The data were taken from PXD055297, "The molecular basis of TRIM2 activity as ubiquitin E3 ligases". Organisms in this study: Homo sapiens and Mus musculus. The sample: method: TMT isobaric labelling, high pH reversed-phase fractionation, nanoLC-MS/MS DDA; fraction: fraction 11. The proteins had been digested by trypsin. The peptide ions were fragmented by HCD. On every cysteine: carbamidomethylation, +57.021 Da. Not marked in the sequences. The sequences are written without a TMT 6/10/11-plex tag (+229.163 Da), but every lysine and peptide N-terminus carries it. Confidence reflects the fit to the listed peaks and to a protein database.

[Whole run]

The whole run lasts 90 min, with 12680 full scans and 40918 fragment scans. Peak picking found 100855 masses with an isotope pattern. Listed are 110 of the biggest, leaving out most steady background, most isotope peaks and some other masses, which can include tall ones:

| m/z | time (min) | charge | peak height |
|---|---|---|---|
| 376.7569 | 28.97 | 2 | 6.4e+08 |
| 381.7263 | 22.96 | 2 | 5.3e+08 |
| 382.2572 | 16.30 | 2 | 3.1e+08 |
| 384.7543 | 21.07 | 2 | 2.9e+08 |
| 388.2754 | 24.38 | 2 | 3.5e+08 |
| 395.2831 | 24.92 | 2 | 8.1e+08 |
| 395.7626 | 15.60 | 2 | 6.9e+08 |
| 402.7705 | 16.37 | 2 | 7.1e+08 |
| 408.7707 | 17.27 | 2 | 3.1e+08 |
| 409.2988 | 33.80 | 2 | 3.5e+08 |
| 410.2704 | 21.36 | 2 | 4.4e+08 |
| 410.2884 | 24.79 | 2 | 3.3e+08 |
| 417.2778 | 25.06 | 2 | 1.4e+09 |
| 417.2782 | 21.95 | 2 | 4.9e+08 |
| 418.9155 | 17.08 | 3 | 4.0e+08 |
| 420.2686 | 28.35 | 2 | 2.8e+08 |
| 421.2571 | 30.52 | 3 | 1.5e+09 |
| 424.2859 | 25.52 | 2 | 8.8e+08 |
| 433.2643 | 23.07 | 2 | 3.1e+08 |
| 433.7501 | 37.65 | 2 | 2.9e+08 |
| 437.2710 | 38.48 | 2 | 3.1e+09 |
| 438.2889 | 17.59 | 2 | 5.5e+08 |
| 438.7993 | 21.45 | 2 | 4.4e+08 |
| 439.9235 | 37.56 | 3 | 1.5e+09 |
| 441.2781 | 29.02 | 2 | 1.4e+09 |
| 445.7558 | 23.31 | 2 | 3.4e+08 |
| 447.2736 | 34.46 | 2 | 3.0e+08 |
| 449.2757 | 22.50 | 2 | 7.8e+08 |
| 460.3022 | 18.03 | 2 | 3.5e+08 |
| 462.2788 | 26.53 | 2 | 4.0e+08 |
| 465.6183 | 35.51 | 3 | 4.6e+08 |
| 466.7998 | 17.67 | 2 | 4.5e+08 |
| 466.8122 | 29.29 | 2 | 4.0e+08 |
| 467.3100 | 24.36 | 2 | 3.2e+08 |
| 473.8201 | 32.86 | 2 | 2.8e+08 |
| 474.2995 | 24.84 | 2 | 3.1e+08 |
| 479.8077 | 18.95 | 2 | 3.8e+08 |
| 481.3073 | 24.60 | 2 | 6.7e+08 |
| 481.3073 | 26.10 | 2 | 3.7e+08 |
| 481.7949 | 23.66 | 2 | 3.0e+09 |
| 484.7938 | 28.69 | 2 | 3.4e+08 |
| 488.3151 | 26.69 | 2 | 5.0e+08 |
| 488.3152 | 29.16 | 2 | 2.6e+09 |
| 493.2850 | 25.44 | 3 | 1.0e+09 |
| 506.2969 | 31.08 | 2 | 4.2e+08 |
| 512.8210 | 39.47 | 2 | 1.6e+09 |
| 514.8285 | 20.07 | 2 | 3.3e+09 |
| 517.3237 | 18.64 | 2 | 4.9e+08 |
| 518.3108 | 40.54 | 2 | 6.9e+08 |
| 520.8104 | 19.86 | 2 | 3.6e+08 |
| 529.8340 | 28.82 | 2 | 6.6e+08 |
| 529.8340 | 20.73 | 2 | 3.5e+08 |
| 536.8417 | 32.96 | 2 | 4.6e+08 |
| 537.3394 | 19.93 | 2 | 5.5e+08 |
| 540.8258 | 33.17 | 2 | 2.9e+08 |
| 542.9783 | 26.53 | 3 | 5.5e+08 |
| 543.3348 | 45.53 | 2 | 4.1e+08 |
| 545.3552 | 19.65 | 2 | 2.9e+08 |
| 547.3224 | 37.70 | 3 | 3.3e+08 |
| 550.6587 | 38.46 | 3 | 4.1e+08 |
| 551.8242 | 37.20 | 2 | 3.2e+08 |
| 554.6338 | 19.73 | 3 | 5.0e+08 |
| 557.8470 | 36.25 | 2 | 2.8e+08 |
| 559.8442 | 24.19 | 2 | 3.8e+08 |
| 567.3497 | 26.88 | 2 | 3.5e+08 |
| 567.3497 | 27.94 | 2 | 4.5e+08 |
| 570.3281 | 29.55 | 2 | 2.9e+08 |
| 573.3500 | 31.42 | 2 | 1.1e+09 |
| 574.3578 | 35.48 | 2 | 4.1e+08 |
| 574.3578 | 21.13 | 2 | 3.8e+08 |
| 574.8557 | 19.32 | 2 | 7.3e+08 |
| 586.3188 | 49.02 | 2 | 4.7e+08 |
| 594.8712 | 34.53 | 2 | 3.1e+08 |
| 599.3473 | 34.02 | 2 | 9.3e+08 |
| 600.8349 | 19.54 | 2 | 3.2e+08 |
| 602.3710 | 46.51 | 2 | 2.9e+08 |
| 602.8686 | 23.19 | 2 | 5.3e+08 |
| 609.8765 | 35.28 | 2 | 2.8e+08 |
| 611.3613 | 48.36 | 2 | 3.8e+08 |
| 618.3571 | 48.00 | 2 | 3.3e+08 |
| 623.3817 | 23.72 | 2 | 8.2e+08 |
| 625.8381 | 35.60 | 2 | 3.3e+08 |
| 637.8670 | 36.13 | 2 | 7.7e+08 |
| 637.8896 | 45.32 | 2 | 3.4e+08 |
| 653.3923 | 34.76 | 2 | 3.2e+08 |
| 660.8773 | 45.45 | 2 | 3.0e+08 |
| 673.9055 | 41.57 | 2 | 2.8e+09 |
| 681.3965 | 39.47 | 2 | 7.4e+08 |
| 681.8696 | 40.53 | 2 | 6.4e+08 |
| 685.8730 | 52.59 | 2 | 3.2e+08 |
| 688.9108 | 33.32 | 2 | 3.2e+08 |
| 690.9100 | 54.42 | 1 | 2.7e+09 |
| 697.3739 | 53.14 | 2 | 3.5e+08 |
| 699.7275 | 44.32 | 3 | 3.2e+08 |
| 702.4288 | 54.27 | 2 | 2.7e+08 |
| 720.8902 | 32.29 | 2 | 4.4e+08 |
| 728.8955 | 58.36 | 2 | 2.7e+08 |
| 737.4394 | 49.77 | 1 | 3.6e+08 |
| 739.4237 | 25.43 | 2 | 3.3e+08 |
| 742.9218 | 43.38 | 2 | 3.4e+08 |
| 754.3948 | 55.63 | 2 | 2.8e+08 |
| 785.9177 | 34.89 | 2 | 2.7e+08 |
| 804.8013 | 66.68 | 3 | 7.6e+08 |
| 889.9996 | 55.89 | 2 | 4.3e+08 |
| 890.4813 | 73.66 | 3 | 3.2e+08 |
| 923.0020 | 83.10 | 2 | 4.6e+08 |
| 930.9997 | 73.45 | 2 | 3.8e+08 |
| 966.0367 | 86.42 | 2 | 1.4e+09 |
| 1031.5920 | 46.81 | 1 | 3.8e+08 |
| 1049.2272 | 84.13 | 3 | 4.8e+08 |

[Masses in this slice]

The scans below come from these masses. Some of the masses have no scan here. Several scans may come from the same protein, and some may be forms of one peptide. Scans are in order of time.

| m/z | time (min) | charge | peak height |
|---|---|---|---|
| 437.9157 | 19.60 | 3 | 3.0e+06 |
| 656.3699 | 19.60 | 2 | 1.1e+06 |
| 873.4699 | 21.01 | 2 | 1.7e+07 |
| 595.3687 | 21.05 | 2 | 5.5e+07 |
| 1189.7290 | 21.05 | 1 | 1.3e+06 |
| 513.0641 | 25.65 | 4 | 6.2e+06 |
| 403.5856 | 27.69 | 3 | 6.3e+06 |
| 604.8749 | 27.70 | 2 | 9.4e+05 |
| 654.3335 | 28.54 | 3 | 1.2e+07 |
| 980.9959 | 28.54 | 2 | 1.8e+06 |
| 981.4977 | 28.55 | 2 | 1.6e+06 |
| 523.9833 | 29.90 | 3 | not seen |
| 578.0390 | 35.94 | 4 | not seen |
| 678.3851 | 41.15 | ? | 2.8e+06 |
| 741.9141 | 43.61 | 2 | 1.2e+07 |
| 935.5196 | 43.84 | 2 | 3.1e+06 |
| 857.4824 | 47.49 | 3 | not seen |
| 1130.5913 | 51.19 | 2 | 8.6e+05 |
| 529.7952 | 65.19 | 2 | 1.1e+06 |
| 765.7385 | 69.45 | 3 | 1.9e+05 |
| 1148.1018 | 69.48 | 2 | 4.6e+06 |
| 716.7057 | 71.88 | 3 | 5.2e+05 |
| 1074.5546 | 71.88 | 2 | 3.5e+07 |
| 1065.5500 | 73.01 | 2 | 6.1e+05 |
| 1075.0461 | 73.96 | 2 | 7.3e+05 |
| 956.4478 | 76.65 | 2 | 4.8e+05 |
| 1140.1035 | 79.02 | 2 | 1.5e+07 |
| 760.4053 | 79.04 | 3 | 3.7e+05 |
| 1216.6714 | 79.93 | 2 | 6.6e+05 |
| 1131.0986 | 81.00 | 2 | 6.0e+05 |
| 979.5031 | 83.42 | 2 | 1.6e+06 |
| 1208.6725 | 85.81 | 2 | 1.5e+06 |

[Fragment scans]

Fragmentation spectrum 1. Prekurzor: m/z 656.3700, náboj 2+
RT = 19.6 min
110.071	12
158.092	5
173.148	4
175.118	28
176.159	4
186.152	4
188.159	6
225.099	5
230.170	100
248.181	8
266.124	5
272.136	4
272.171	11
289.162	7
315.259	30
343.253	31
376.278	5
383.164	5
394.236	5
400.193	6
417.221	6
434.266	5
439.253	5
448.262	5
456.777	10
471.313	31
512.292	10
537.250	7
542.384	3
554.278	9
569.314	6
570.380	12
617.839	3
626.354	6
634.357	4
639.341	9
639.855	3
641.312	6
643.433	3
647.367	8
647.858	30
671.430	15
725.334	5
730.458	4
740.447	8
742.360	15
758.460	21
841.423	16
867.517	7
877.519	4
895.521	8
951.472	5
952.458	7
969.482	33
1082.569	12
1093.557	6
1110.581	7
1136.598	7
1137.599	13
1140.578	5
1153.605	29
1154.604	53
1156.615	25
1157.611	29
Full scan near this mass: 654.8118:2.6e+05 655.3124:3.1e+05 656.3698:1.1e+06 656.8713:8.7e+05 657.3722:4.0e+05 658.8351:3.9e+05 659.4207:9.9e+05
Proposed peptide: IQVTSHQNR
Probability: 0.99
From: Ubiquitin-like modifier-activating enzyme 1 (Uba1, Q02053)
What each peak is:
- 230.170: tag ion
- 969.482: y8
- 343.253: b1
- 471.313: b2
- 315.259: a1
- 647.858: prec-17^2
- 175.118: y1
- 758.460: b5
- 841.423: y7
- 671.430: b4
- 742.360: y6
- 570.380: b3
- 110.071: imm. H
- 512.292: b7^2
- 554.278: y4
- 740.447: b5-18
- 895.521: b6
- 647.367: prec-18^2
- 952.458: y8-17
- 289.162: y2
- 537.250: y4-17
- 641.312: y5
- 400.193: y3-17
- 569.314: b8^2
- 417.221: y3
- 266.124: int HQ
- 951.472: y8-18
- 439.253: b6-18^2
- 158.092: y1-17
- 448.262: b6^2
- 725.334: y6-17
- 225.099: int SH
- 272.136: y2-17
- 877.519: b6-18
- 542.384: a3
- 643.433: a4

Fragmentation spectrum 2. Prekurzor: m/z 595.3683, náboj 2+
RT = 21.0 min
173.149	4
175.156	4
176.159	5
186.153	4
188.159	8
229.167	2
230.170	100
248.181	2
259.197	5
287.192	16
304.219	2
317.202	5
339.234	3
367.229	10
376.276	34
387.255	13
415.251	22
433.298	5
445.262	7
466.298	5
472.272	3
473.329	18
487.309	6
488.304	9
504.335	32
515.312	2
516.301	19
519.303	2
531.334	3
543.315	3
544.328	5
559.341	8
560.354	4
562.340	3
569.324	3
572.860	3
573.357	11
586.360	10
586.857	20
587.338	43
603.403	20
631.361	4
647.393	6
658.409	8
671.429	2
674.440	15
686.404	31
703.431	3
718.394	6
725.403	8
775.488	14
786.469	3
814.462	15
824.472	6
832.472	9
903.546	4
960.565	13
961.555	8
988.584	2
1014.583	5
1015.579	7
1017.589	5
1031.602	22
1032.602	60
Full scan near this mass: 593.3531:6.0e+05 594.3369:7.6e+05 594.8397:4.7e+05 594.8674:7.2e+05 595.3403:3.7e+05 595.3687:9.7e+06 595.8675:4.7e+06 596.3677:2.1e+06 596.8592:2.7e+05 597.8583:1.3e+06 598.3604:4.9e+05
Proposed peptide: GQTAVQK
Probability: 0.99
From: Carbonyl reductase [NADPH] 1 (Cbr1, P48758)
What each peak is:
- 230.170: tag ion
- 587.338: b4
- 376.276: y1
- 504.335: y2
- 686.404: b5
- 415.251: b2
- 586.857: prec-17^2
- 603.403: y3
- 516.301: b3
- 287.192: b1
- 674.440: y4
- 814.462: b6
- 775.488: y5
- 387.255: a2
- 586.360: prec-18^2
- 488.304: a3
- 559.341: a4
- 658.409: a5
- 487.309: y2-17
- 259.197: a1
- 903.546: y6
- 786.469: a6
- 569.324: b4-18
Probably co-isolated: SQVSSPK, charge 2, m/z 595.86; its peaks: b2 445.262, y2 473.329, b3 544.328, b4 631.361, y4 647.393, b5 718.394

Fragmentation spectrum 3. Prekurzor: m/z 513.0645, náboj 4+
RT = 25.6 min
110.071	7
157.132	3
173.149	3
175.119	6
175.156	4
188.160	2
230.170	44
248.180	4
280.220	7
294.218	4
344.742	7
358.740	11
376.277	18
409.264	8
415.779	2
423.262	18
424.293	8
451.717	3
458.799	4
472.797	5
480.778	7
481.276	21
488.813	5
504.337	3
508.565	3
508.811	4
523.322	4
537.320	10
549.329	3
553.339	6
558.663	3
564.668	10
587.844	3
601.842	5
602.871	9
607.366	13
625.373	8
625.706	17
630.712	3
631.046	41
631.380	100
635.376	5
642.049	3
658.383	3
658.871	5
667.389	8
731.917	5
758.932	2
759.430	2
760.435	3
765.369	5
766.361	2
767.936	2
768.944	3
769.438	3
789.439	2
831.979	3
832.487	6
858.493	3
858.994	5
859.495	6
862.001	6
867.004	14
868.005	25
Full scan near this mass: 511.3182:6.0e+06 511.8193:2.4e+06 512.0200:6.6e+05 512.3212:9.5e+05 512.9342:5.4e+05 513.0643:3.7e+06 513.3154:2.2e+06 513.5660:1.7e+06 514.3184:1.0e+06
Proposed peptide: KEEVEENKK
Probability: 0.99
From: Bromodomain-containing protein 4 (Brd4, Q9ESU6)
What each peak is:
- 230.170: tag ion
- 376.277: y1
- 423.262: b3^2
- 358.740: b2^2
- 537.320: b5^2
- 602.871: y6^2
- 667.389: y7^2
- 424.293: y3^2
- 553.339: y5^2
- 731.917: y8^2
- 601.842: b6^2
- 488.813: y4^2
- 472.797: b4^2
- 658.871: b7^2
- 294.218: b1^2
- 508.811: prec-17^4
- 508.565: prec-18^4
- 558.663: b8^3
- 658.383: y7-18^2
- 415.779: y3-17^2

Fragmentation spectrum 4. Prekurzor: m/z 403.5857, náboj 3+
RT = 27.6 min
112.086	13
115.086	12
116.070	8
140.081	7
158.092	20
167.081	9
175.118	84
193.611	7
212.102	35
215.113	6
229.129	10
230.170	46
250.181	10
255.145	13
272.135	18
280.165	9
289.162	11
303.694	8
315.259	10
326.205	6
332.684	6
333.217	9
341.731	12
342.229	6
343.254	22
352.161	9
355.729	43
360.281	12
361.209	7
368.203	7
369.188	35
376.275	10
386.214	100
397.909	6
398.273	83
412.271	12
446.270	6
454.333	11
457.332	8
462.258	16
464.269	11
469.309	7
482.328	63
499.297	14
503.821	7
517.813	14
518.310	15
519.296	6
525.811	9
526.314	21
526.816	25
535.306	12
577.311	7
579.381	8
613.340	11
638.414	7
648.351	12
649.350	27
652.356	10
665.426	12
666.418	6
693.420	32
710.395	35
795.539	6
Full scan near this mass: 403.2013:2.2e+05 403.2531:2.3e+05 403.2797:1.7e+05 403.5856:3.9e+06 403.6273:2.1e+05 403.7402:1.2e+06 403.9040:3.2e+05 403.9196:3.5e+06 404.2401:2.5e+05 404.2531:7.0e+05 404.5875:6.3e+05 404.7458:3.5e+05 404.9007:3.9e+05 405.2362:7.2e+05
Proposed peptide: LRPNIPNR
Probability: 0.99
From: TGF-beta receptor type-1 (Tgfbr1, Q64729)
What each peak is:
- 386.214: y3
- 175.118: y1
- 482.328: b2-17
- 230.170: tag ion
- 355.729: b4^2
- 710.395: y6
- 212.102: int PN
- 369.188: y3-17
- 693.420: b4-17
- 343.254: b1
- 158.092: y1-17
- 272.135: y2-17
- 518.310: b7^2 iso1
- 517.813: b7^2
- 499.297: y4
- 112.086: imm. R-17
- 412.271: b5^2
- 613.340: y5
- 289.162: y2
- 315.259: a1
- 250.181: b2^2
- 579.381: b3-17
- 368.203: y3-18
- 193.611: y3^2
- 397.909: prec-17^3

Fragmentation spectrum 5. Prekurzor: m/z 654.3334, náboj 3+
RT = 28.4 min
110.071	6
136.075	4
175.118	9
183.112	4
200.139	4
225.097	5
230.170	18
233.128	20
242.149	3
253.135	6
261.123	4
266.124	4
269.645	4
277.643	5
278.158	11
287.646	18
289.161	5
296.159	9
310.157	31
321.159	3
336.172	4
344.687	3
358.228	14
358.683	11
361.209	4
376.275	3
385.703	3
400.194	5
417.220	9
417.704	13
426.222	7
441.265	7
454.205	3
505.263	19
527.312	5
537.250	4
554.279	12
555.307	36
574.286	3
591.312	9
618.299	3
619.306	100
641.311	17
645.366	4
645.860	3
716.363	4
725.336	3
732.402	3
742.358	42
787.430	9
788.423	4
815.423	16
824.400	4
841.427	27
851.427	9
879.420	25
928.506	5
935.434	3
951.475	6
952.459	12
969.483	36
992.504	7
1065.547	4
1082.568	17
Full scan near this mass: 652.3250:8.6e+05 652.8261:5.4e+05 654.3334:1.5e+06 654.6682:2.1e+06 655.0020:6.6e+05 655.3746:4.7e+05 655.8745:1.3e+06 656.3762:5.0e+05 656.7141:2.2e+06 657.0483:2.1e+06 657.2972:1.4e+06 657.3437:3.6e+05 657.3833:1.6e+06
Against scan 1, the neutral mass is about 649.25 Da heavier. Recurring here: that scan's y1, y2, y3, y4, y5, y6, y7 and y8. Moved by the same mass: scan 1's b1 to 992.504 (b6 here).
Proposed peptide: QM(+15.99)NPYIQVTSHQNR
Probability: 0.99
From: Ubiquitin-like modifier-activating enzyme 1 (Uba1, Q02053)
What each peak is:
- 619.306: b3
- 742.358: y6
- 555.307: b3-64
- 969.483: y8
- 841.427: y7
- 879.420: b5
- 233.128: int PY-28
- 505.263: b2
- 230.170: tag ion
- 1082.568: y9
- 641.311: y5
- 815.423: b5-64
- 358.228: b1
- 554.279: y4
- 952.459: y8-17
- 417.220: y3
- 591.312: a3
- 175.118: y1
- 851.427: a5
- 441.265: b2-64
- 992.504: b6
- 110.071: imm. H
- 951.475: y8-18
- 289.161: y2
- 928.506: b6-64
- 225.097: int SH
- 277.643: y4^2
- 400.194: y3-17
- 261.123: int PY
- 136.075: imm. Y
- 266.124: int HQ
- 537.250: y4-17
- 1065.547: y9-17
- 824.400: y7-17
- 716.363: b4
- 242.149: int IQ
- 725.336: y6-17
- 321.159: y5^2
- 454.205: int TSHQ

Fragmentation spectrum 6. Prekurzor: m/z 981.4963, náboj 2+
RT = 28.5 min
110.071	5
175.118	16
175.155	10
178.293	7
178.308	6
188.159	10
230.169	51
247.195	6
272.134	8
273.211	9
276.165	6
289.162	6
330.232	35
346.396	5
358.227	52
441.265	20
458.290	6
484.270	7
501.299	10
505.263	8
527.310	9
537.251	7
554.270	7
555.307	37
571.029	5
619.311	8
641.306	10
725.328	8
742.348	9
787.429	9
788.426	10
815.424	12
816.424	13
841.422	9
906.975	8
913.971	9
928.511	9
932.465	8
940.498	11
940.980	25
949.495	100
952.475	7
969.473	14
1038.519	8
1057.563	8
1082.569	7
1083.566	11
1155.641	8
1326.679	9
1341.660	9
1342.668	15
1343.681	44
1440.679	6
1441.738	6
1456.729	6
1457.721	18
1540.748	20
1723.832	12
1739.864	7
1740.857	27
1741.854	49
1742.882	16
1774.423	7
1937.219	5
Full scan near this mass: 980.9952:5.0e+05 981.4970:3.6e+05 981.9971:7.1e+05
Proposed peptide: QM(+15.99)NPYIQVTSHQNR picked at isotope +1
Probability: 0.99
From: Ubiquitin-like modifier-activating enzyme 1 (Uba1, Q02053)
What each peak is:
- 358.227: b1
- 230.169: tag ion
- 1343.681: y11 iso1
- 555.307: b3-64
- 330.232: a1
- 441.265: b2-64
- 1457.721: y12 iso1
- 175.118: y1
- 1342.668: y11
- 969.473: y8
- 816.424: b5-64 iso1
- 815.424: b5-64
- 1083.566: y9 iso1
- 641.306: y5
- 841.422: y7
- 928.511: b6-64
- 742.348: y6
- 619.311: b3
- 725.328: y6-17
- 272.134: y2-17
- 505.263: b2
- 1082.569: y9
- 952.475: y8-17
- 537.251: y4-17
- 554.270: y4
- 289.162: y2
- 1456.729: y12
- 110.071: imm. H

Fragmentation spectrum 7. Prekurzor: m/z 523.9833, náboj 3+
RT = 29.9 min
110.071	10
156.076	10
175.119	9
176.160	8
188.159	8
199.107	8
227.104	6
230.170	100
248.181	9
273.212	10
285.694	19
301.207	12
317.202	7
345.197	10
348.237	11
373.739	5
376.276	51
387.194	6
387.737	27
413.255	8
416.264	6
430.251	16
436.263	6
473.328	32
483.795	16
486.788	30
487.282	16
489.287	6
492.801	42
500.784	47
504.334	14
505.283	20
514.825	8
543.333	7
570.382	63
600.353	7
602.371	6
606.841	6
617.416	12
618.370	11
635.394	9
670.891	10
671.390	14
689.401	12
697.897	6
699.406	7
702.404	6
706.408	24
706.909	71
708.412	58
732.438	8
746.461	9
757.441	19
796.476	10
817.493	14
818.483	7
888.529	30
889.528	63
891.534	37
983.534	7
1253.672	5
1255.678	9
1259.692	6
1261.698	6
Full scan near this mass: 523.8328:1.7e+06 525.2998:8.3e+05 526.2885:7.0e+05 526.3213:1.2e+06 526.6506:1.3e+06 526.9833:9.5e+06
Proposed peptide: STSLRPEPPK
Probability: 0.99
From: Bromodomain-containing protein 4 (Brd4, Q9ESU6)
What each peak is:
- 230.170: tag ion
- 570.382: y3
- 376.276: y1
- 500.784: b7^2
- 473.328: y2
- 387.737: b5^2
- 505.283: b3
- 285.694: y3^2
- 757.441: b5-17
- 618.370: b4
- 796.476: y5
- 600.353: b4-18
- 983.534: b7-17
- 317.202: b1
- 436.263: b6^2

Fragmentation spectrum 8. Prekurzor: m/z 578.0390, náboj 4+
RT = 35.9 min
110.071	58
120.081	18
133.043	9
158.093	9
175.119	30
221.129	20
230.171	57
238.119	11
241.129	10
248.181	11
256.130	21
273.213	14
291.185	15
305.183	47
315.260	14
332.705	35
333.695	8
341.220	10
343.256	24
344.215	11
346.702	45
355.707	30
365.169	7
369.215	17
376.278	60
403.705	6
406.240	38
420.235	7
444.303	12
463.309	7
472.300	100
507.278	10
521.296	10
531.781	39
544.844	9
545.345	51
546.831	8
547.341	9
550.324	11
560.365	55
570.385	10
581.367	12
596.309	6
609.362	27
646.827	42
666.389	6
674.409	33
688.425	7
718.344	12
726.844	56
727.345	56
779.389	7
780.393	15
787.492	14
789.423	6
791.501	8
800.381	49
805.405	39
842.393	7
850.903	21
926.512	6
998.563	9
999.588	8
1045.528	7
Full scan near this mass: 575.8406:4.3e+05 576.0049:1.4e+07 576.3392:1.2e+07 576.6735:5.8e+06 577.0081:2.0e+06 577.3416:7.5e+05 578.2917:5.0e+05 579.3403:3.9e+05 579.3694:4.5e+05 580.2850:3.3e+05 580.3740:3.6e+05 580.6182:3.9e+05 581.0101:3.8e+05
Proposed peptide: LEHTFCTETRPYNQGAR
Probability: 0.99
From: Methylthioribose-1-phosphate isomerase (Mri1, Q9CQT1)
What each peak is:
- 472.300: b2
- 110.071: imm. H
- 230.171: tag ion
- 726.844: y12^2
- 727.345: y12^2 iso1
- 800.381: y13^2
- 305.183: b3^2
- 346.702: b4-18^2
- 646.827: y11^2
- 531.781: y9^2
- 805.405: y7
- 355.707: b4^2
- 175.119: y1
- 609.362: b3
- 343.256: b1
- 850.903: y14^2
- 120.081: imm. F
- 315.260: a1
- 581.367: a3
- 444.303: a2
- 158.093: y1-17
- 133.043: imm. C(cam)
- 420.235: b5-18^2
- 842.393: y14-17^2
- 1045.528: y9-17
- 596.309: y10^2

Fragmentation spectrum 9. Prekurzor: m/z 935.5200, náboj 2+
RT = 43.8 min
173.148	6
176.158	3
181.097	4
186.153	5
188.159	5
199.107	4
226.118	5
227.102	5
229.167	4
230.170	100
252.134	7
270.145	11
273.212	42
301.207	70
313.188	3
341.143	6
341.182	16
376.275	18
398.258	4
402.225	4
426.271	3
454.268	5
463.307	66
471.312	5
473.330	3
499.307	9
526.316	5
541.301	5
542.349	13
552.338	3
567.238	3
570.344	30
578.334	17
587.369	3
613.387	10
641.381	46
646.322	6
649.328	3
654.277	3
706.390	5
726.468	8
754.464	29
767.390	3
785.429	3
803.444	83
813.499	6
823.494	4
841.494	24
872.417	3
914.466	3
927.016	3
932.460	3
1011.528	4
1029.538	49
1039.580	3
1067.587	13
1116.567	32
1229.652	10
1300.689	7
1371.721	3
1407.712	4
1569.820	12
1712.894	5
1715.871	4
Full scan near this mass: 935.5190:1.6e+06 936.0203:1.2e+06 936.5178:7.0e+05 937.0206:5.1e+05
Proposed peptide: APTAALSPEPQDSK
Probability: 0.99
From: Scaffold attachment factor B1 (Safb, D3YXK2) (or a close relative)
What each peak is:
- 230.170: tag ion
- 803.444: y5
- 301.207: b1
- 463.307: y2
- 1029.538: y7
- 641.381: b5
- 273.212: a1
- 1116.567: y8
- 570.344: b4
- 754.464: b6
- 841.494: b7
- 376.275: y1
- 578.334: y3
- 341.182: int PTAA
- 542.349: a4
- 1067.587: b9
- 1569.820: y13
- 270.145: int PTA
- 1229.652: y9
- 613.387: a5
- 499.307: b3
- 726.468: a6
- 1300.689: y10
- 252.134: int PTA-18
- 813.499: a7
- 341.143: int PQD
- 227.102: int PE
- 471.312: a3
- 706.390: y4
- 226.118: int PQ
- 454.268: int PTAAL
- 199.107: int PT
- 823.494: b7-18
- 398.258: b2
- 1407.712: b12
- 181.097: int PT-18
- 1011.528: y7-18
- 914.466: y6-18
- 1371.721: y11
- 567.238: int PEPQD
- 552.338: b4-18

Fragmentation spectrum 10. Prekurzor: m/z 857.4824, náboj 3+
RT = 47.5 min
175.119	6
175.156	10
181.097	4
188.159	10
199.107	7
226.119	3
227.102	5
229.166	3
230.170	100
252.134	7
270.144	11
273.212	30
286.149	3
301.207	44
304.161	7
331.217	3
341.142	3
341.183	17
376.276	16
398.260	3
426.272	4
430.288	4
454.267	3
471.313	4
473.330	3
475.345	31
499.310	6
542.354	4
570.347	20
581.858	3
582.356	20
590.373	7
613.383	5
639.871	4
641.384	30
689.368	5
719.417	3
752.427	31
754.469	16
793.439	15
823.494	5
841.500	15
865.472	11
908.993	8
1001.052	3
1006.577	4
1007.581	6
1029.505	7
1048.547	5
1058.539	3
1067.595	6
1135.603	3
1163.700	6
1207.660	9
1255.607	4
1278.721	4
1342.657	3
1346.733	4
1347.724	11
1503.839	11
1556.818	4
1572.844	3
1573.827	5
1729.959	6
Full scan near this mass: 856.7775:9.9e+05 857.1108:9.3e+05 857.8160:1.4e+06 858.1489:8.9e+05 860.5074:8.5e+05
Compared with scan 9, the neutral mass is about 700.40 Da heavier. Shared peaks include scan 9's b2, b3, b4, b5, b6, b7, b9 and y1. Shifted by that mass: scan 9's y2 to 1163.700 (y6 here), y3 to 1278.721 (y7 here), y5 to 1503.839 (y9 here), y7 to 1729.959 (y11 here).
Proposed peptide: APTAALSPEPQDSKEDVK
Probability: 0.99
From: Scaffold attachment factor B1 (Safb, D3YXK2) (or a close relative)
What each peak is:
- 230.170: tag ion
- 301.207: b1
- 752.427: y9^2
- 475.345: y2
- 641.384: b5
- 273.212: a1
- 582.356: y6^2
- 570.347: b4
- 341.183: int PTAA
- 754.469: b6
- 376.276: y1
- 841.500: b7
- 865.472: y11^2
- 1503.839: y9
- 270.144: int PTA
- 908.993: y12^2
- 252.134: int PTA-18
- 199.107: int PT
- 590.373: y3
- 499.310: b3
- 1067.595: b9
- 1163.700: y6
- 1729.959: y11
- 227.102: int PE
- 823.494: b7-18
- 689.368: int DSKE
- 1048.547: b16^2
- 542.354: a4
- 181.097: int PT-18
- 1278.721: y7
- 639.871: y7^2
- 471.313: a3
- 454.267: int PTAAL
- 226.119: int PQ
- 1001.052: y14^2
- 398.260: b2
- 719.417: y4

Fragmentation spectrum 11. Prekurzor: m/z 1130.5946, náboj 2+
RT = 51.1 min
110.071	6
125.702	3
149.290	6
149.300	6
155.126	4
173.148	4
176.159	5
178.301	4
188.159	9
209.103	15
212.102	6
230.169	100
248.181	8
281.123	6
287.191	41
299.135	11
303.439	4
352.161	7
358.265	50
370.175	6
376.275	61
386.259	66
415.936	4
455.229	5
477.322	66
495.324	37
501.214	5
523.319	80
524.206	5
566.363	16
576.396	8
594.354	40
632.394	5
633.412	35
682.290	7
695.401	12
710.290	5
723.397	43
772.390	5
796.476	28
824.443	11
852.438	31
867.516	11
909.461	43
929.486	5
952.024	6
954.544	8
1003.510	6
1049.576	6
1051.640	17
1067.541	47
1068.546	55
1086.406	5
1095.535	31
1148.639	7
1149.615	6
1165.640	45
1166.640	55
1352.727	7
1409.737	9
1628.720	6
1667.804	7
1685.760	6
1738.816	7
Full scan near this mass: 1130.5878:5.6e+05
Proposed peptide: GVHAEEGWPNSAYGVTK
Probability: 0.99
From: Carbonyl reductase [NADPH] 1 (Cbr1, P48758)
What each peak is:
- 230.169: tag ion
- 523.319: b3
- 386.259: b2
- 477.322: y2
- 376.275: y1
- 1166.640: y9 iso1
- 1068.546: a8 iso1
- 358.265: a2
- 1067.541: a8
- 1165.640: y9
- 909.461: b7
- 723.397: b5
- 287.191: b1
- 594.354: b4
- 495.324: a3
- 633.412: y4
- 852.438: b6
- 1095.535: b8
- 796.476: y5
- 566.363: a4
- 209.103: int HA
- 695.401: a5
- 299.135: int PNS
- 867.516: y6
- 824.443: a6
- 576.396: y3
- 954.544: y7
- 212.102: int PN
- 281.123: int PNS-18
- 110.071: imm. H

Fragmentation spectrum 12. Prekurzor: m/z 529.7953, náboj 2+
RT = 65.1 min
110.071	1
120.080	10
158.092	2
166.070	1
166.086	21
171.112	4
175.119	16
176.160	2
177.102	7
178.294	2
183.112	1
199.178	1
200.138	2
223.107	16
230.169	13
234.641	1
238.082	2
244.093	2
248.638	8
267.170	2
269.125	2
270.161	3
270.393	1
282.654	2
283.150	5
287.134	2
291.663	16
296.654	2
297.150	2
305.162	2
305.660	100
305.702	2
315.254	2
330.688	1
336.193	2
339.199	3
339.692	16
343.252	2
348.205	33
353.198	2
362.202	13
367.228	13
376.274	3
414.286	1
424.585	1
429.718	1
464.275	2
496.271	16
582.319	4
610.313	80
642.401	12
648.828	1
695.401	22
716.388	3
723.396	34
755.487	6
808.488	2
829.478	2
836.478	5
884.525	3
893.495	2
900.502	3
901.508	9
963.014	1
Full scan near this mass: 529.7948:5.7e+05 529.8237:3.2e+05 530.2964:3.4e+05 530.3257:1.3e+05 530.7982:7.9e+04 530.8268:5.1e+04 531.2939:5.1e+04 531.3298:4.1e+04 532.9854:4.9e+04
Proposed peptide: HENILGF
Probability: 0.98
From: TGF-beta receptor type-1 (Tgfbr1, Q64729) (or a close relative)
What each peak is:
- 610.313: b3
- 723.396: b4
- 695.401: a4
- 166.086: y1
- 496.271: b2
- 223.107: y2
- 362.202: b4^2
- 367.228: b1
- 230.169: tag ion
- 120.080: imm. F
- 836.478: b5
- 582.319: a3
- 808.488: a5
- 893.495: b6
- 353.198: b4-18^2
- 336.193: y3
- 110.071: imm. H

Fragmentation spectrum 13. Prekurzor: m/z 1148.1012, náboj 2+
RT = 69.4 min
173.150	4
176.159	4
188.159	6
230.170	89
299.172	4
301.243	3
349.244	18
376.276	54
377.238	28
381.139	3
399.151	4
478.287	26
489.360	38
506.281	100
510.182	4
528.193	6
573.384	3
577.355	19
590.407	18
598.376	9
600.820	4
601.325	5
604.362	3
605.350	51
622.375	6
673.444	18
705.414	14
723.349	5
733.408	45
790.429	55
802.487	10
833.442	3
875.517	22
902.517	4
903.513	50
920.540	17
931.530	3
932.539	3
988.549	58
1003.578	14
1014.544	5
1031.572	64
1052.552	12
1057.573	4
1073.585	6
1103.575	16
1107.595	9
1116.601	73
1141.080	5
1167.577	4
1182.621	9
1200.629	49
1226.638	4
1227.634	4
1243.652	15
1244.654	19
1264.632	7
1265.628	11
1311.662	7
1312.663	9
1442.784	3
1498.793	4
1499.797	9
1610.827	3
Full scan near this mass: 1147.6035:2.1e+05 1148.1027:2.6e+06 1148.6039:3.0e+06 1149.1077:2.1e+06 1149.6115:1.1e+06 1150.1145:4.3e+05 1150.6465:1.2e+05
Proposed peptide: FEVQGLQPN(+0.98)GEEM(+15.99)TLK
Probability: 0.99
From: Ubiquitin-like modifier-activating enzyme 1 (Uba1, Q02053)
What each peak is:
- 506.281: b2
- 230.170: tag ion
- 1031.572: b7
- 988.549: y7-64
- 790.429: b5
- 376.276: y1
- 605.350: b3
- 903.513: b6
- 1200.629: y9-64
- 733.408: b4
- 489.360: y2
- 377.238: b1
- 478.287: a2
- 875.517: a6
- 1244.654: b9 iso1
- 577.355: a3
- 349.244: a1
- 673.444: y4-64
- 590.407: y3
- 1103.575: y8-64
- 1243.652: b9
- 705.414: a4
- 1003.578: a7
- 1052.552: y7
- 1265.628: y9 iso1
- 802.487: y5-64
- 1264.632: y9
- 528.193: int PN(+0.98)GEE
- 1014.544: b7-17
- 1498.793: y12-64
- 399.151: int PN(+0.98)GE
- 1167.577: y8
- 299.172: int QGL
- 573.384: y3-17
- 932.539: y6-64 iso1
- 931.530: y6-64

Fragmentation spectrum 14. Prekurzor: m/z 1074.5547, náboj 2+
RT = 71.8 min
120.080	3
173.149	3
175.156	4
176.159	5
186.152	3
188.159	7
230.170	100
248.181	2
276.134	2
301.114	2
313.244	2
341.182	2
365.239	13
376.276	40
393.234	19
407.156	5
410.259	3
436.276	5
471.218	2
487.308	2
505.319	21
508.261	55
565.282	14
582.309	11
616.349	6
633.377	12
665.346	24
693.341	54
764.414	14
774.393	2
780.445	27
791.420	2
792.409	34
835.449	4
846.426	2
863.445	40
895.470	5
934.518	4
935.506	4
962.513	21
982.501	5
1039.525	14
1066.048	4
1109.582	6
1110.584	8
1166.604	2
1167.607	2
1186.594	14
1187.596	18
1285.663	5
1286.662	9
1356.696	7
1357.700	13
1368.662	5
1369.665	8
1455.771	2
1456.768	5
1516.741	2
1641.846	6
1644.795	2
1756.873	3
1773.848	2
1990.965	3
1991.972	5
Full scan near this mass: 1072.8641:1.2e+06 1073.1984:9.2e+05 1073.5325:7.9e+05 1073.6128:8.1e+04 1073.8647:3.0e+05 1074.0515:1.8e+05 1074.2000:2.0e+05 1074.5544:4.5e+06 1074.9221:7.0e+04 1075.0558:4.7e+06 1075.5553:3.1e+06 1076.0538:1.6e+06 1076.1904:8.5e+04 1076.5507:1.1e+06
Proposed peptide: YDGQVAVFGSDFQEK
Probability: 0.99
From: Ubiquitin-like modifier-activating enzyme 1 (Uba1, Q02053)
What each peak is:
- 230.170: tag ion
- 508.261: b2
- 693.341: b4
- 376.276: y1
- 863.445: b6
- 792.409: b5
- 780.445: y4
- 665.346: a4
- 505.319: y2
- 962.513: b7
- 393.234: b1
- 1187.596: y8 iso1
- 1186.594: y8
- 1039.525: y7
- 565.282: b3
- 764.414: a5
- 365.239: a1
- 633.377: y3
- 1110.584: b8 iso1
- 1356.696: y10
- 1109.582: b8
- 616.349: y3-17
- 1285.663: y9
- 982.501: y6
- 895.470: y5
- 1368.662: b11
- 407.156: int FGSD
- 1066.048: prec-17^2
- 934.518: a7
- 835.449: a6
- 120.080: imm. F
- 301.114: int DGQ
- 774.393: b5-18
- 487.308: y2-18
- 846.426: b6-17
- 276.134: int FQ
- 1167.607: b9 iso1
- 1166.604: b9
- 1455.771: y11

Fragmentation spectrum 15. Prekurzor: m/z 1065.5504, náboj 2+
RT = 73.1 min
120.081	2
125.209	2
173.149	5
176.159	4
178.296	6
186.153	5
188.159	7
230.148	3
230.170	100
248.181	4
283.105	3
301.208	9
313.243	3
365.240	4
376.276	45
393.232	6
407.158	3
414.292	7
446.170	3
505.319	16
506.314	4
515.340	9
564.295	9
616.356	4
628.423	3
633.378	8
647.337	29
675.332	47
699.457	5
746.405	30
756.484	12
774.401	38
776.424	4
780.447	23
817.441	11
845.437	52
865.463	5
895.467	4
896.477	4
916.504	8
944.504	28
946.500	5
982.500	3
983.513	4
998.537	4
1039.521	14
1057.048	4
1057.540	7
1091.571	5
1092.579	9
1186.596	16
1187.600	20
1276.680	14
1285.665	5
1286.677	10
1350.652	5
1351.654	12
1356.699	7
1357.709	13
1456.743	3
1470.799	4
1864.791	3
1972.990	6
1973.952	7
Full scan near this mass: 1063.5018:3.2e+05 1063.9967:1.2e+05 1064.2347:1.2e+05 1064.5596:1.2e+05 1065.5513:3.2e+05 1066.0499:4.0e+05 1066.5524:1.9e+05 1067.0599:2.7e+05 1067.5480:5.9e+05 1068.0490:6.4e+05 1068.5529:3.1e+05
Compared with scan 14, the neutral mass is about 18.01 Da lighter. The peaks in common include that scan's y3, y4, y5, y6, y7, y8, y9 and y10. Moved by the same mass: that scan's b4 to 675.332, b5 to 774.401, b6 to 845.437, b7 to 944.504, b8 to 1091.571.
Proposed peptide: YD(-18.01)GQVAVFGSDFQEK
Probability: 0.85
From: Ubiquitin-like modifier-activating enzyme 1 (Uba1, Q02053)
What each peak is:
- 230.170: tag ion
- 845.437: b6
- 675.332: b4
- 376.276: y1
- 774.401: b5
- 746.405: a5
- 647.337: a4
- 944.504: b7
- 780.447: y4
- 1187.600: y8 iso1
- 505.319: y2
- 1186.596: y8
- 1039.521: y7
- 817.441: a6
- 633.378: y3
- 916.504: a7
- 1356.699: y10
- 393.232: b1
- 1285.665: y9
- 1091.571: b8
- 1350.652: b11
- 365.240: a1
- 616.356: y3-17
- 895.467: y5
- 407.158: int FGSD
- 982.500: y6
- 283.105: int D(-18.01)GQ
- 120.081: imm. F

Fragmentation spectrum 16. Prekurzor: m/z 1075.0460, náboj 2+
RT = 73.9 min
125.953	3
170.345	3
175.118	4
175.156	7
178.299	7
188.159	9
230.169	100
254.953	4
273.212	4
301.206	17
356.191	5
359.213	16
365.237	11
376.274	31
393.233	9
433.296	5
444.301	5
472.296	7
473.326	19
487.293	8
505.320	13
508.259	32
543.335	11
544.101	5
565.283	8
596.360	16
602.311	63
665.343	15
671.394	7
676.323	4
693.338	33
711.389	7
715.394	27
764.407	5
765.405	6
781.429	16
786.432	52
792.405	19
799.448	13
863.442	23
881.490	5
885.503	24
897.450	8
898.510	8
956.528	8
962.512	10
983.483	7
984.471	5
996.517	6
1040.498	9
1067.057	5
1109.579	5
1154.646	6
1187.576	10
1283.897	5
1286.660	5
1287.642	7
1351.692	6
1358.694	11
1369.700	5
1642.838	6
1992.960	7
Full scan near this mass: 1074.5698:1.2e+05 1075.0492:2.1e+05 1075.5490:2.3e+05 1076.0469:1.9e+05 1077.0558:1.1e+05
Against scan 14, this peptide measures about 0.98 Da heavier. Shared peaks include that scan's b3, b4, b5, b6, b7, b8, y1 and y2. Moved by the same mass: scan 14's y4 to 781.429, y6 to 983.483, y7 to 1040.498, y8 to 1187.576.
Proposed peptide: YDGQVAVFGSDFQ(+0.98)EK
Probability: 0.98
From: Ubiquitin-like modifier-activating enzyme 1 (Uba1, Q02053)
What each peak is:
- 230.169: tag ion
- 693.338: b4
- 508.259: b2
- 376.274: y1
- 863.442: b6
- 792.405: b5
- 781.429: y4
- 665.343: a4
- 505.320: y2
- 365.237: a1
- 1187.576: y8
- 962.512: b7
- 1040.498: y7
- 393.233: b1
- 565.283: b3
- 983.483: y6
- 1109.579: b8
- 356.191: int GQVA
- 764.407: y4-17

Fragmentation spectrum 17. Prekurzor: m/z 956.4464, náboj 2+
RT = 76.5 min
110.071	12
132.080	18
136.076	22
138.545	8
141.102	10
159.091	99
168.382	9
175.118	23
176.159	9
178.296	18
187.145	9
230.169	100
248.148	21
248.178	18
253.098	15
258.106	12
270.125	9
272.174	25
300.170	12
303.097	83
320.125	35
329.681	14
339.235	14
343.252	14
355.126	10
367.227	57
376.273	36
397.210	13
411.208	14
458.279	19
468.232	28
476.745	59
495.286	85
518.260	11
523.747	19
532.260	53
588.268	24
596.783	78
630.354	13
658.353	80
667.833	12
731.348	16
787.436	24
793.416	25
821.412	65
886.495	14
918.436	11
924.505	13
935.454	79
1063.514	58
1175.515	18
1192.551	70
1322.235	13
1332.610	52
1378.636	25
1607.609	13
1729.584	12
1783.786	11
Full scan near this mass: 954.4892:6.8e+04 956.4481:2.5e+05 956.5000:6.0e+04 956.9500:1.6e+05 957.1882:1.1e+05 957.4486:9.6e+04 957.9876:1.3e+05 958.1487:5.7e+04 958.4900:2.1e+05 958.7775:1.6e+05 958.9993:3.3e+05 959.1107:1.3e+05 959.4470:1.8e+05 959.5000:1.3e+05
Proposed peptide: HQYYNQEWTLWD
Probability: 0.99
From: Ubiquitin-like modifier-activating enzyme 1 (Uba1, Q02053)
What each peak is:
- 230.169: tag ion
- 159.091: imm. W
- 495.286: b2
- 658.353: b3
- 935.454: b5
- 596.783: b7^2
- 1192.551: b7
- 821.412: b4
- 1063.514: b6
- 367.227: b1
- 532.260: b6^2
- 320.125: y2
- 793.416: a4
- 1378.636: b8
- 272.174: int LW-28
- 588.268: b7-17^2
- 136.076: imm. Y
- 523.747: b6-17^2
- 339.235: a1
- 630.354: a3
- 258.106: int QE
- 300.170: int LW
- 110.071: imm. H
- 918.436: b5-17

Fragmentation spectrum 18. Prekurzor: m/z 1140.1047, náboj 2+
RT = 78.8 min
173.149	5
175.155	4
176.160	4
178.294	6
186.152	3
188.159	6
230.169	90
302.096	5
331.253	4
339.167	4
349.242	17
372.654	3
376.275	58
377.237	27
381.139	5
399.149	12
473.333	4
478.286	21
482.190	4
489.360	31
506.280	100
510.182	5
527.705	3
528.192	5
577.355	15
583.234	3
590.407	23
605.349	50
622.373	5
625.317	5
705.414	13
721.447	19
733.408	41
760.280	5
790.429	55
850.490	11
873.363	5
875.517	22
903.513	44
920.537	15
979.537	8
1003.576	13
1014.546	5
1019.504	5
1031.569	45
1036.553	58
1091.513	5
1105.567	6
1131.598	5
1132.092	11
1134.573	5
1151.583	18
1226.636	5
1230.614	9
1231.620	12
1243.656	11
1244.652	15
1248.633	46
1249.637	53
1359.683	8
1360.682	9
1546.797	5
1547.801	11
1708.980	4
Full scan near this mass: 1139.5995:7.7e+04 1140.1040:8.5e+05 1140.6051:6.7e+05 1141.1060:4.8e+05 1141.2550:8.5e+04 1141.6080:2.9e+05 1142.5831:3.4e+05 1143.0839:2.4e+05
Relative to scan 13, this peptide measures about 15.99 Da lighter. The peaks in common include scan 13's b4, b5, b6, b7, b9, y1, y2 and y3. Moved by the same mass: scan 13's y7 to 1036.553, y8 to 1151.583, y9 to 1248.633.
Proposed peptide: FEVQGLQPN(+0.98)GEEMTLK
Probability: 0.99
From: Ubiquitin-like modifier-activating enzyme 1 (Uba1, Q02053)
What each peak is:
- 506.280: b2
- 230.169: tag ion
- 1036.553: y7
- 376.275: y1
- 790.429: b5
- 1249.637: y9 iso1
- 605.349: b3
- 1248.633: y9
- 1031.569: b7
- 903.513: b6
- 733.408: b4
- 489.360: y2
- 377.237: b1
- 590.407: y3
- 875.517: a6
- 478.286: a2
- 721.447: y4
- 1151.583: y8
- 349.242: a1
- 1244.652: b9 iso1
- 577.355: a3
- 705.414: a4
- 1003.576: a7
- 1231.620: y9-18 iso1
- 399.149: int PN(+0.98)GE
- 1132.092: prec-17^2 iso1
- 850.490: y5
- 1243.656: b9
- 1230.614: y9-18
- 979.537: y6
- 1014.546: b7-17
- 528.192: int PN(+0.98)GEE
- 1131.598: prec-17^2
- 302.096: int N(+0.98)GE
- 1546.797: y12

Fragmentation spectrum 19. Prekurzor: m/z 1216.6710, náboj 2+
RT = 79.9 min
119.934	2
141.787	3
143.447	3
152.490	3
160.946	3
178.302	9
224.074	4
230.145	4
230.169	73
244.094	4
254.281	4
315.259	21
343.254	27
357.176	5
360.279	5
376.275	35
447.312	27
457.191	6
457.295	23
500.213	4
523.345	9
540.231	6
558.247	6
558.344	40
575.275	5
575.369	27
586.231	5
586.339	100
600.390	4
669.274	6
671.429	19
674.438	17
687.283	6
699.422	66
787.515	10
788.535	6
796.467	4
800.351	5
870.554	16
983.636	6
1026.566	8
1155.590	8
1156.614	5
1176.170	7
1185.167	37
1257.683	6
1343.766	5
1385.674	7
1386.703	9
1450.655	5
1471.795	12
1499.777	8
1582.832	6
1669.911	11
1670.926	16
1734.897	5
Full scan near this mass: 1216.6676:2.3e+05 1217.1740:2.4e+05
Proposed peptide: INELPTEETEIM(+15.99)IVQAK
Probability: 0.99
From: Bromodomain-containing protein 4 (Brd4, Q9ESU6)
What each peak is:
- 586.339: b3
- 230.169: tag ion
- 699.422: b4
- 558.344: a3
- 376.275: y1
- 343.254: b1
- 447.312: y2
- 575.369: y3
- 457.295: b2
- 315.259: a1
- 671.429: a4
- 674.438: y4
- 870.554: y6-64
- 1670.926: y13-64 iso1
- 1669.911: y13-64
- 787.515: y5
- 1026.566: b7
- 687.283: int PTEETE
- 457.191: int PTEE
- 983.636: y7-64
- 357.176: int NEL
- 796.467: b5
- 244.094: int NE

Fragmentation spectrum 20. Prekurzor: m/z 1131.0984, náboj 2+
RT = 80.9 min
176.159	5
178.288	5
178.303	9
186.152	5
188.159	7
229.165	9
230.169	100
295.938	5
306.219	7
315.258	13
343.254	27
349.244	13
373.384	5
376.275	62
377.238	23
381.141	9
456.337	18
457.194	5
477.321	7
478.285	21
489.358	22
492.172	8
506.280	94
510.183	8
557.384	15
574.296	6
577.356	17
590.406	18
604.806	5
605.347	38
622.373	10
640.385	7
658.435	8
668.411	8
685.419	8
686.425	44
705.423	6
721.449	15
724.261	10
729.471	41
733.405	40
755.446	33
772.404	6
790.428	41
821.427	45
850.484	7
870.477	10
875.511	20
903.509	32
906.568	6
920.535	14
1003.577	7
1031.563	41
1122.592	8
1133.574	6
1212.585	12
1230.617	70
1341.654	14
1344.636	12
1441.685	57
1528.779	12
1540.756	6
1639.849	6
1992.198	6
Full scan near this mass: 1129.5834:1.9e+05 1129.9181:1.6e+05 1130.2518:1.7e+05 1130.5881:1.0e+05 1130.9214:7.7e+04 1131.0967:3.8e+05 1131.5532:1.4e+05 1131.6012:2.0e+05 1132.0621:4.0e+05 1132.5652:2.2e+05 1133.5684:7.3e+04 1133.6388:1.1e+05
Compared with scan 18, this peptide measures about 18.01 Da lighter. The peaks in common include scan 18's b5, b6, b7, y1, y2, y3, y4 and y5. Moved by the same mass: that scan's y8 to 1133.574, y9 to 1230.617, y12 to 1528.779.
Proposed peptide: FEVQGLQPN(-17.03)GEEMTLK
Probability: 0.70
From: Ubiquitin-like modifier-activating enzyme 1 (Uba1, Q02053), if the peptide is right
What each peak is:
- 230.169: tag ion
- 506.280: b2
- 1230.617: y9
- 376.275: y1
- 1031.563: b7
- 790.428: b5
- 733.405: b4
- 605.347: b3
- 903.509: b6
- 377.238: b1
- 489.358: y2
- 478.285: a2
- 875.511: a6
- 590.406: y3
- 577.356: a3
- 721.449: y4
- 1341.654: y10-17
- 349.244: a1
- 1528.779: y12
- 381.141: int PN(-17.03)GE
- 510.183: int PN(-17.03)GEE
- 1122.592: prec-17^2
- 850.484: y5
- 1003.577: a7
- 1540.756: b12
- 1133.574: y8

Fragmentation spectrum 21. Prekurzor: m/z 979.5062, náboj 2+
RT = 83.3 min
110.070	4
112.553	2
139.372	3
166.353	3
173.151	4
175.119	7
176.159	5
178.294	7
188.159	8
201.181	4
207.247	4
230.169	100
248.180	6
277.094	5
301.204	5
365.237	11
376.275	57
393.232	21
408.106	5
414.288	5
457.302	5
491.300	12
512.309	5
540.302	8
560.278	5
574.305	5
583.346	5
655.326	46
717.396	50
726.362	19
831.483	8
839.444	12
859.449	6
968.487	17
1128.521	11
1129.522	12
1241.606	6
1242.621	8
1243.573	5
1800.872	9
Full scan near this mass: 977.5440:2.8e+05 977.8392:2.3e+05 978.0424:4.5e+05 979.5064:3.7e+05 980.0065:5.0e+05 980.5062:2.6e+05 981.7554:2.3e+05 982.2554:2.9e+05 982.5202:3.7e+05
Proposed peptide: YFDALECLPEDK
Probability: 0.99
From: Ubiquitin-like modifier-activating enzyme 1 (Uba1, Q02053)
What each peak is:
- 230.169: tag ion
- 376.275: y1
- 717.396: y4
- 655.326: b3
- 393.232: b1
- 726.362: b4
- 968.487: b6
- 491.300: y2
- 839.444: b5
- 1129.522: b7 iso1
- 1128.521: b7
- 365.237: a1
- 540.302: b2
- 1241.606: b8
- 560.278: y7^2
- 512.309: a2

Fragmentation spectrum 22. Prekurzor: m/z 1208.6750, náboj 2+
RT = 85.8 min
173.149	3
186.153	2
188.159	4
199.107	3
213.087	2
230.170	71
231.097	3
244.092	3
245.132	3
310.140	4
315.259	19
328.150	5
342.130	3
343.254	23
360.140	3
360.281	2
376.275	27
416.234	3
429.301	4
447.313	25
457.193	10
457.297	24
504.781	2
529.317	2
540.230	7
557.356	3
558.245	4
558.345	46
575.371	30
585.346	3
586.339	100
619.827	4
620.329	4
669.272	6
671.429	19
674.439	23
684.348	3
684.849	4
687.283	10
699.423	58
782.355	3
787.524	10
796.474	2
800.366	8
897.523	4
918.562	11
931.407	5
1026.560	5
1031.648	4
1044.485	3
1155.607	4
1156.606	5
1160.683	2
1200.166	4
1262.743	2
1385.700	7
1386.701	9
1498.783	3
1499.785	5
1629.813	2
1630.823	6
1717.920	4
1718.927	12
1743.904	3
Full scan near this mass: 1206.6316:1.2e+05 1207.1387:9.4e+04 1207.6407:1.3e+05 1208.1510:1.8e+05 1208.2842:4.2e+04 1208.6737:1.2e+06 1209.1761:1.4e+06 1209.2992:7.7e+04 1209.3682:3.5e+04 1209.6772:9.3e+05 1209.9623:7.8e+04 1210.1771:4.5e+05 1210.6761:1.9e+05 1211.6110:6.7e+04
Against scan 19, the neutral mass is about 15.99 Da lighter. Shared peaks include scan 19's b4, b5, b7, y1, y2, y3, y4 and y5.
Proposed peptide: INELPTEETEIMIVQAK
Probability: 0.99
From: Bromodomain-containing protein 4 (Brd4, Q9ESU6)
What each peak is:
- 586.339: b3
- 230.170: tag ion
- 699.423: b4
- 558.345: a3
- 575.371: y3
- 376.275: y1
- 447.313: y2
- 457.297: b2
- 343.254: b1
- 674.439: y4
- 315.259: a1
- 671.429: a4
- 918.562: y6
- 687.283: int PTEETE
- 787.524: y5
- 457.193: int PTEE
- 1386.701: b10 iso1
- 1385.700: b10
- 1026.560: b7
- 328.150: int PTE
- 1499.785: b11 iso1
- 1156.606: b8 iso1
- 1717.920: y13
- 1155.607: b8
- 1031.648: y7
- 310.140: int PTE-18
- 897.523: b6
- 429.301: a2
- 1200.166: prec-17^2
- 231.097: int TE
- 360.140: int TEE
- 342.130: int TEE-18
- 1498.783: b11
- 244.092: int NE
- 245.132: int IM
- 199.107: int PT
- 796.474: b5
- 1160.683: y8
- 1629.813: b12
- 213.087: int TE-18

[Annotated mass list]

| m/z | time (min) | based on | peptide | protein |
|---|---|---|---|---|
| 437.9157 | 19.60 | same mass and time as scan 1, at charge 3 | IQVTSHQNR | Uba1 |
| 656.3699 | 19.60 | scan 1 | IQVTSHQNR | Uba1 |
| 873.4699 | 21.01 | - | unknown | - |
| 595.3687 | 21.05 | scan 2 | GQTAVQK | Cbr1 |
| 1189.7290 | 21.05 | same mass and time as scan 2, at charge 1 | GQTAVQK | Cbr1 |
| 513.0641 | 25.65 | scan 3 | KEEVEENKK | Brd4 |
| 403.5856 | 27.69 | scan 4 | LRPNIPNR | Tgfbr1 |
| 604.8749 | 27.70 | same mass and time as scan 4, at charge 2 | LRPNIPNR | Tgfbr1 |
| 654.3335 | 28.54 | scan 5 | QM(+15.99)NPYIQVTSHQNR | Uba1 |
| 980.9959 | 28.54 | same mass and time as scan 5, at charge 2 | QM(+15.99)NPYIQVTSHQNR | Uba1 |
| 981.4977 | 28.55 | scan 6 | QM(+15.99)NPYIQVTSHQNR picked at isotope +1 | Uba1 |
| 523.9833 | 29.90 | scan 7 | STSLRPEPPK | Brd4 |
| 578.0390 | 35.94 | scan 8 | LEHTFCTETRPYNQGAR | Mri1 |
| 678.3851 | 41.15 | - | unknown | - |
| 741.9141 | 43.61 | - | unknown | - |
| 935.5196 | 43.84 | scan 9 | APTAALSPEPQDSK | Safb (or a close relative) |
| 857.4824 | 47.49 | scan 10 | APTAALSPEPQDSKEDVK | Safb (or a close relative) |
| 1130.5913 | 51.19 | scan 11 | GVHAEEGWPNSAYGVTK | Cbr1 |
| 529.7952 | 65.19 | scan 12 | HENILGF | Tgfbr1 (or a close relative) |
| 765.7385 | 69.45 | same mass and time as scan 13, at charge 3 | FEVQGLQPN(+0.98)GEEM(+15.99)TLK | Uba1 |
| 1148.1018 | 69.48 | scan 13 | FEVQGLQPN(+0.98)GEEM(+15.99)TLK | Uba1 |
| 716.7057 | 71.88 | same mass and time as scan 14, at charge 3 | YDGQVAVFGSDFQEK | Uba1 |
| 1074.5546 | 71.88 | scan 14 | YDGQVAVFGSDFQEK | Uba1 |
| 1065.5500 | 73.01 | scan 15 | YD(-18.01)GQVAVFGSDFQEK | Uba1 |
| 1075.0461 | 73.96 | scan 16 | YDGQVAVFGSDFQ(+0.98)EK | Uba1 |
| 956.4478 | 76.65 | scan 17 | HQYYNQEWTLWD | Uba1 |
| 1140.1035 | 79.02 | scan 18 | FEVQGLQPN(+0.98)GEEMTLK | Uba1 |
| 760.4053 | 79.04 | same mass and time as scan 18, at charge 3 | FEVQGLQPN(+0.98)GEEMTLK | Uba1 |
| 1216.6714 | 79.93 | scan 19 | INELPTEETEIM(+15.99)IVQAK | Brd4 |
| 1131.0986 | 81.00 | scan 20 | FEVQGLQPN(-17.03)GEEMTLK (uncertain) | Uba1, if the peptide is right |
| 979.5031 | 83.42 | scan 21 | YFDALECLPEDK | Uba1 |
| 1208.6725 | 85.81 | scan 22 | INELPTEETEIMIVQAK | Brd4 |

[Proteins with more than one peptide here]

- Scans 1, 5, 6, 13, 14, 15, 16, 17, 18 and 21: 6 peptides of Ubiquitin-like modifier-activating enzyme 1 (Uba1, Q02053). These scans cover residues 425-436, 451-465, 538-551, 945-956 and 958-973 of its 1058 residues. Scan 20 may belong here too.
- Scans 2 and 11: 2 peptides of Carbonyl reductase [NADPH] 1 (Cbr1, P48758). These scans cover residues 43-49 and 182-198 of its 277 residues.
- Scans 3, 7, 19 and 22: 3 peptides of Bromodomain-containing protein 4 (Brd4, Q9ESU6). These scans cover residues 161-177, 555-563 and 1162-1171 of its 1400 residues.
- Scans 4 and 12: 2 peptides of TGF-beta receptor type-1 (Tgfbr1, Q64729). These scans cover residues 256-262 and 450-457 of its 503 residues. 1 of the peptides could also come from a close relative.
- Scans 9 and 10: 2 peptides of Scaffold attachment factor B1 (Safb, D3YXK2). These scans cover residues 360-377 of its 937 residues. Each could also come from a close relative.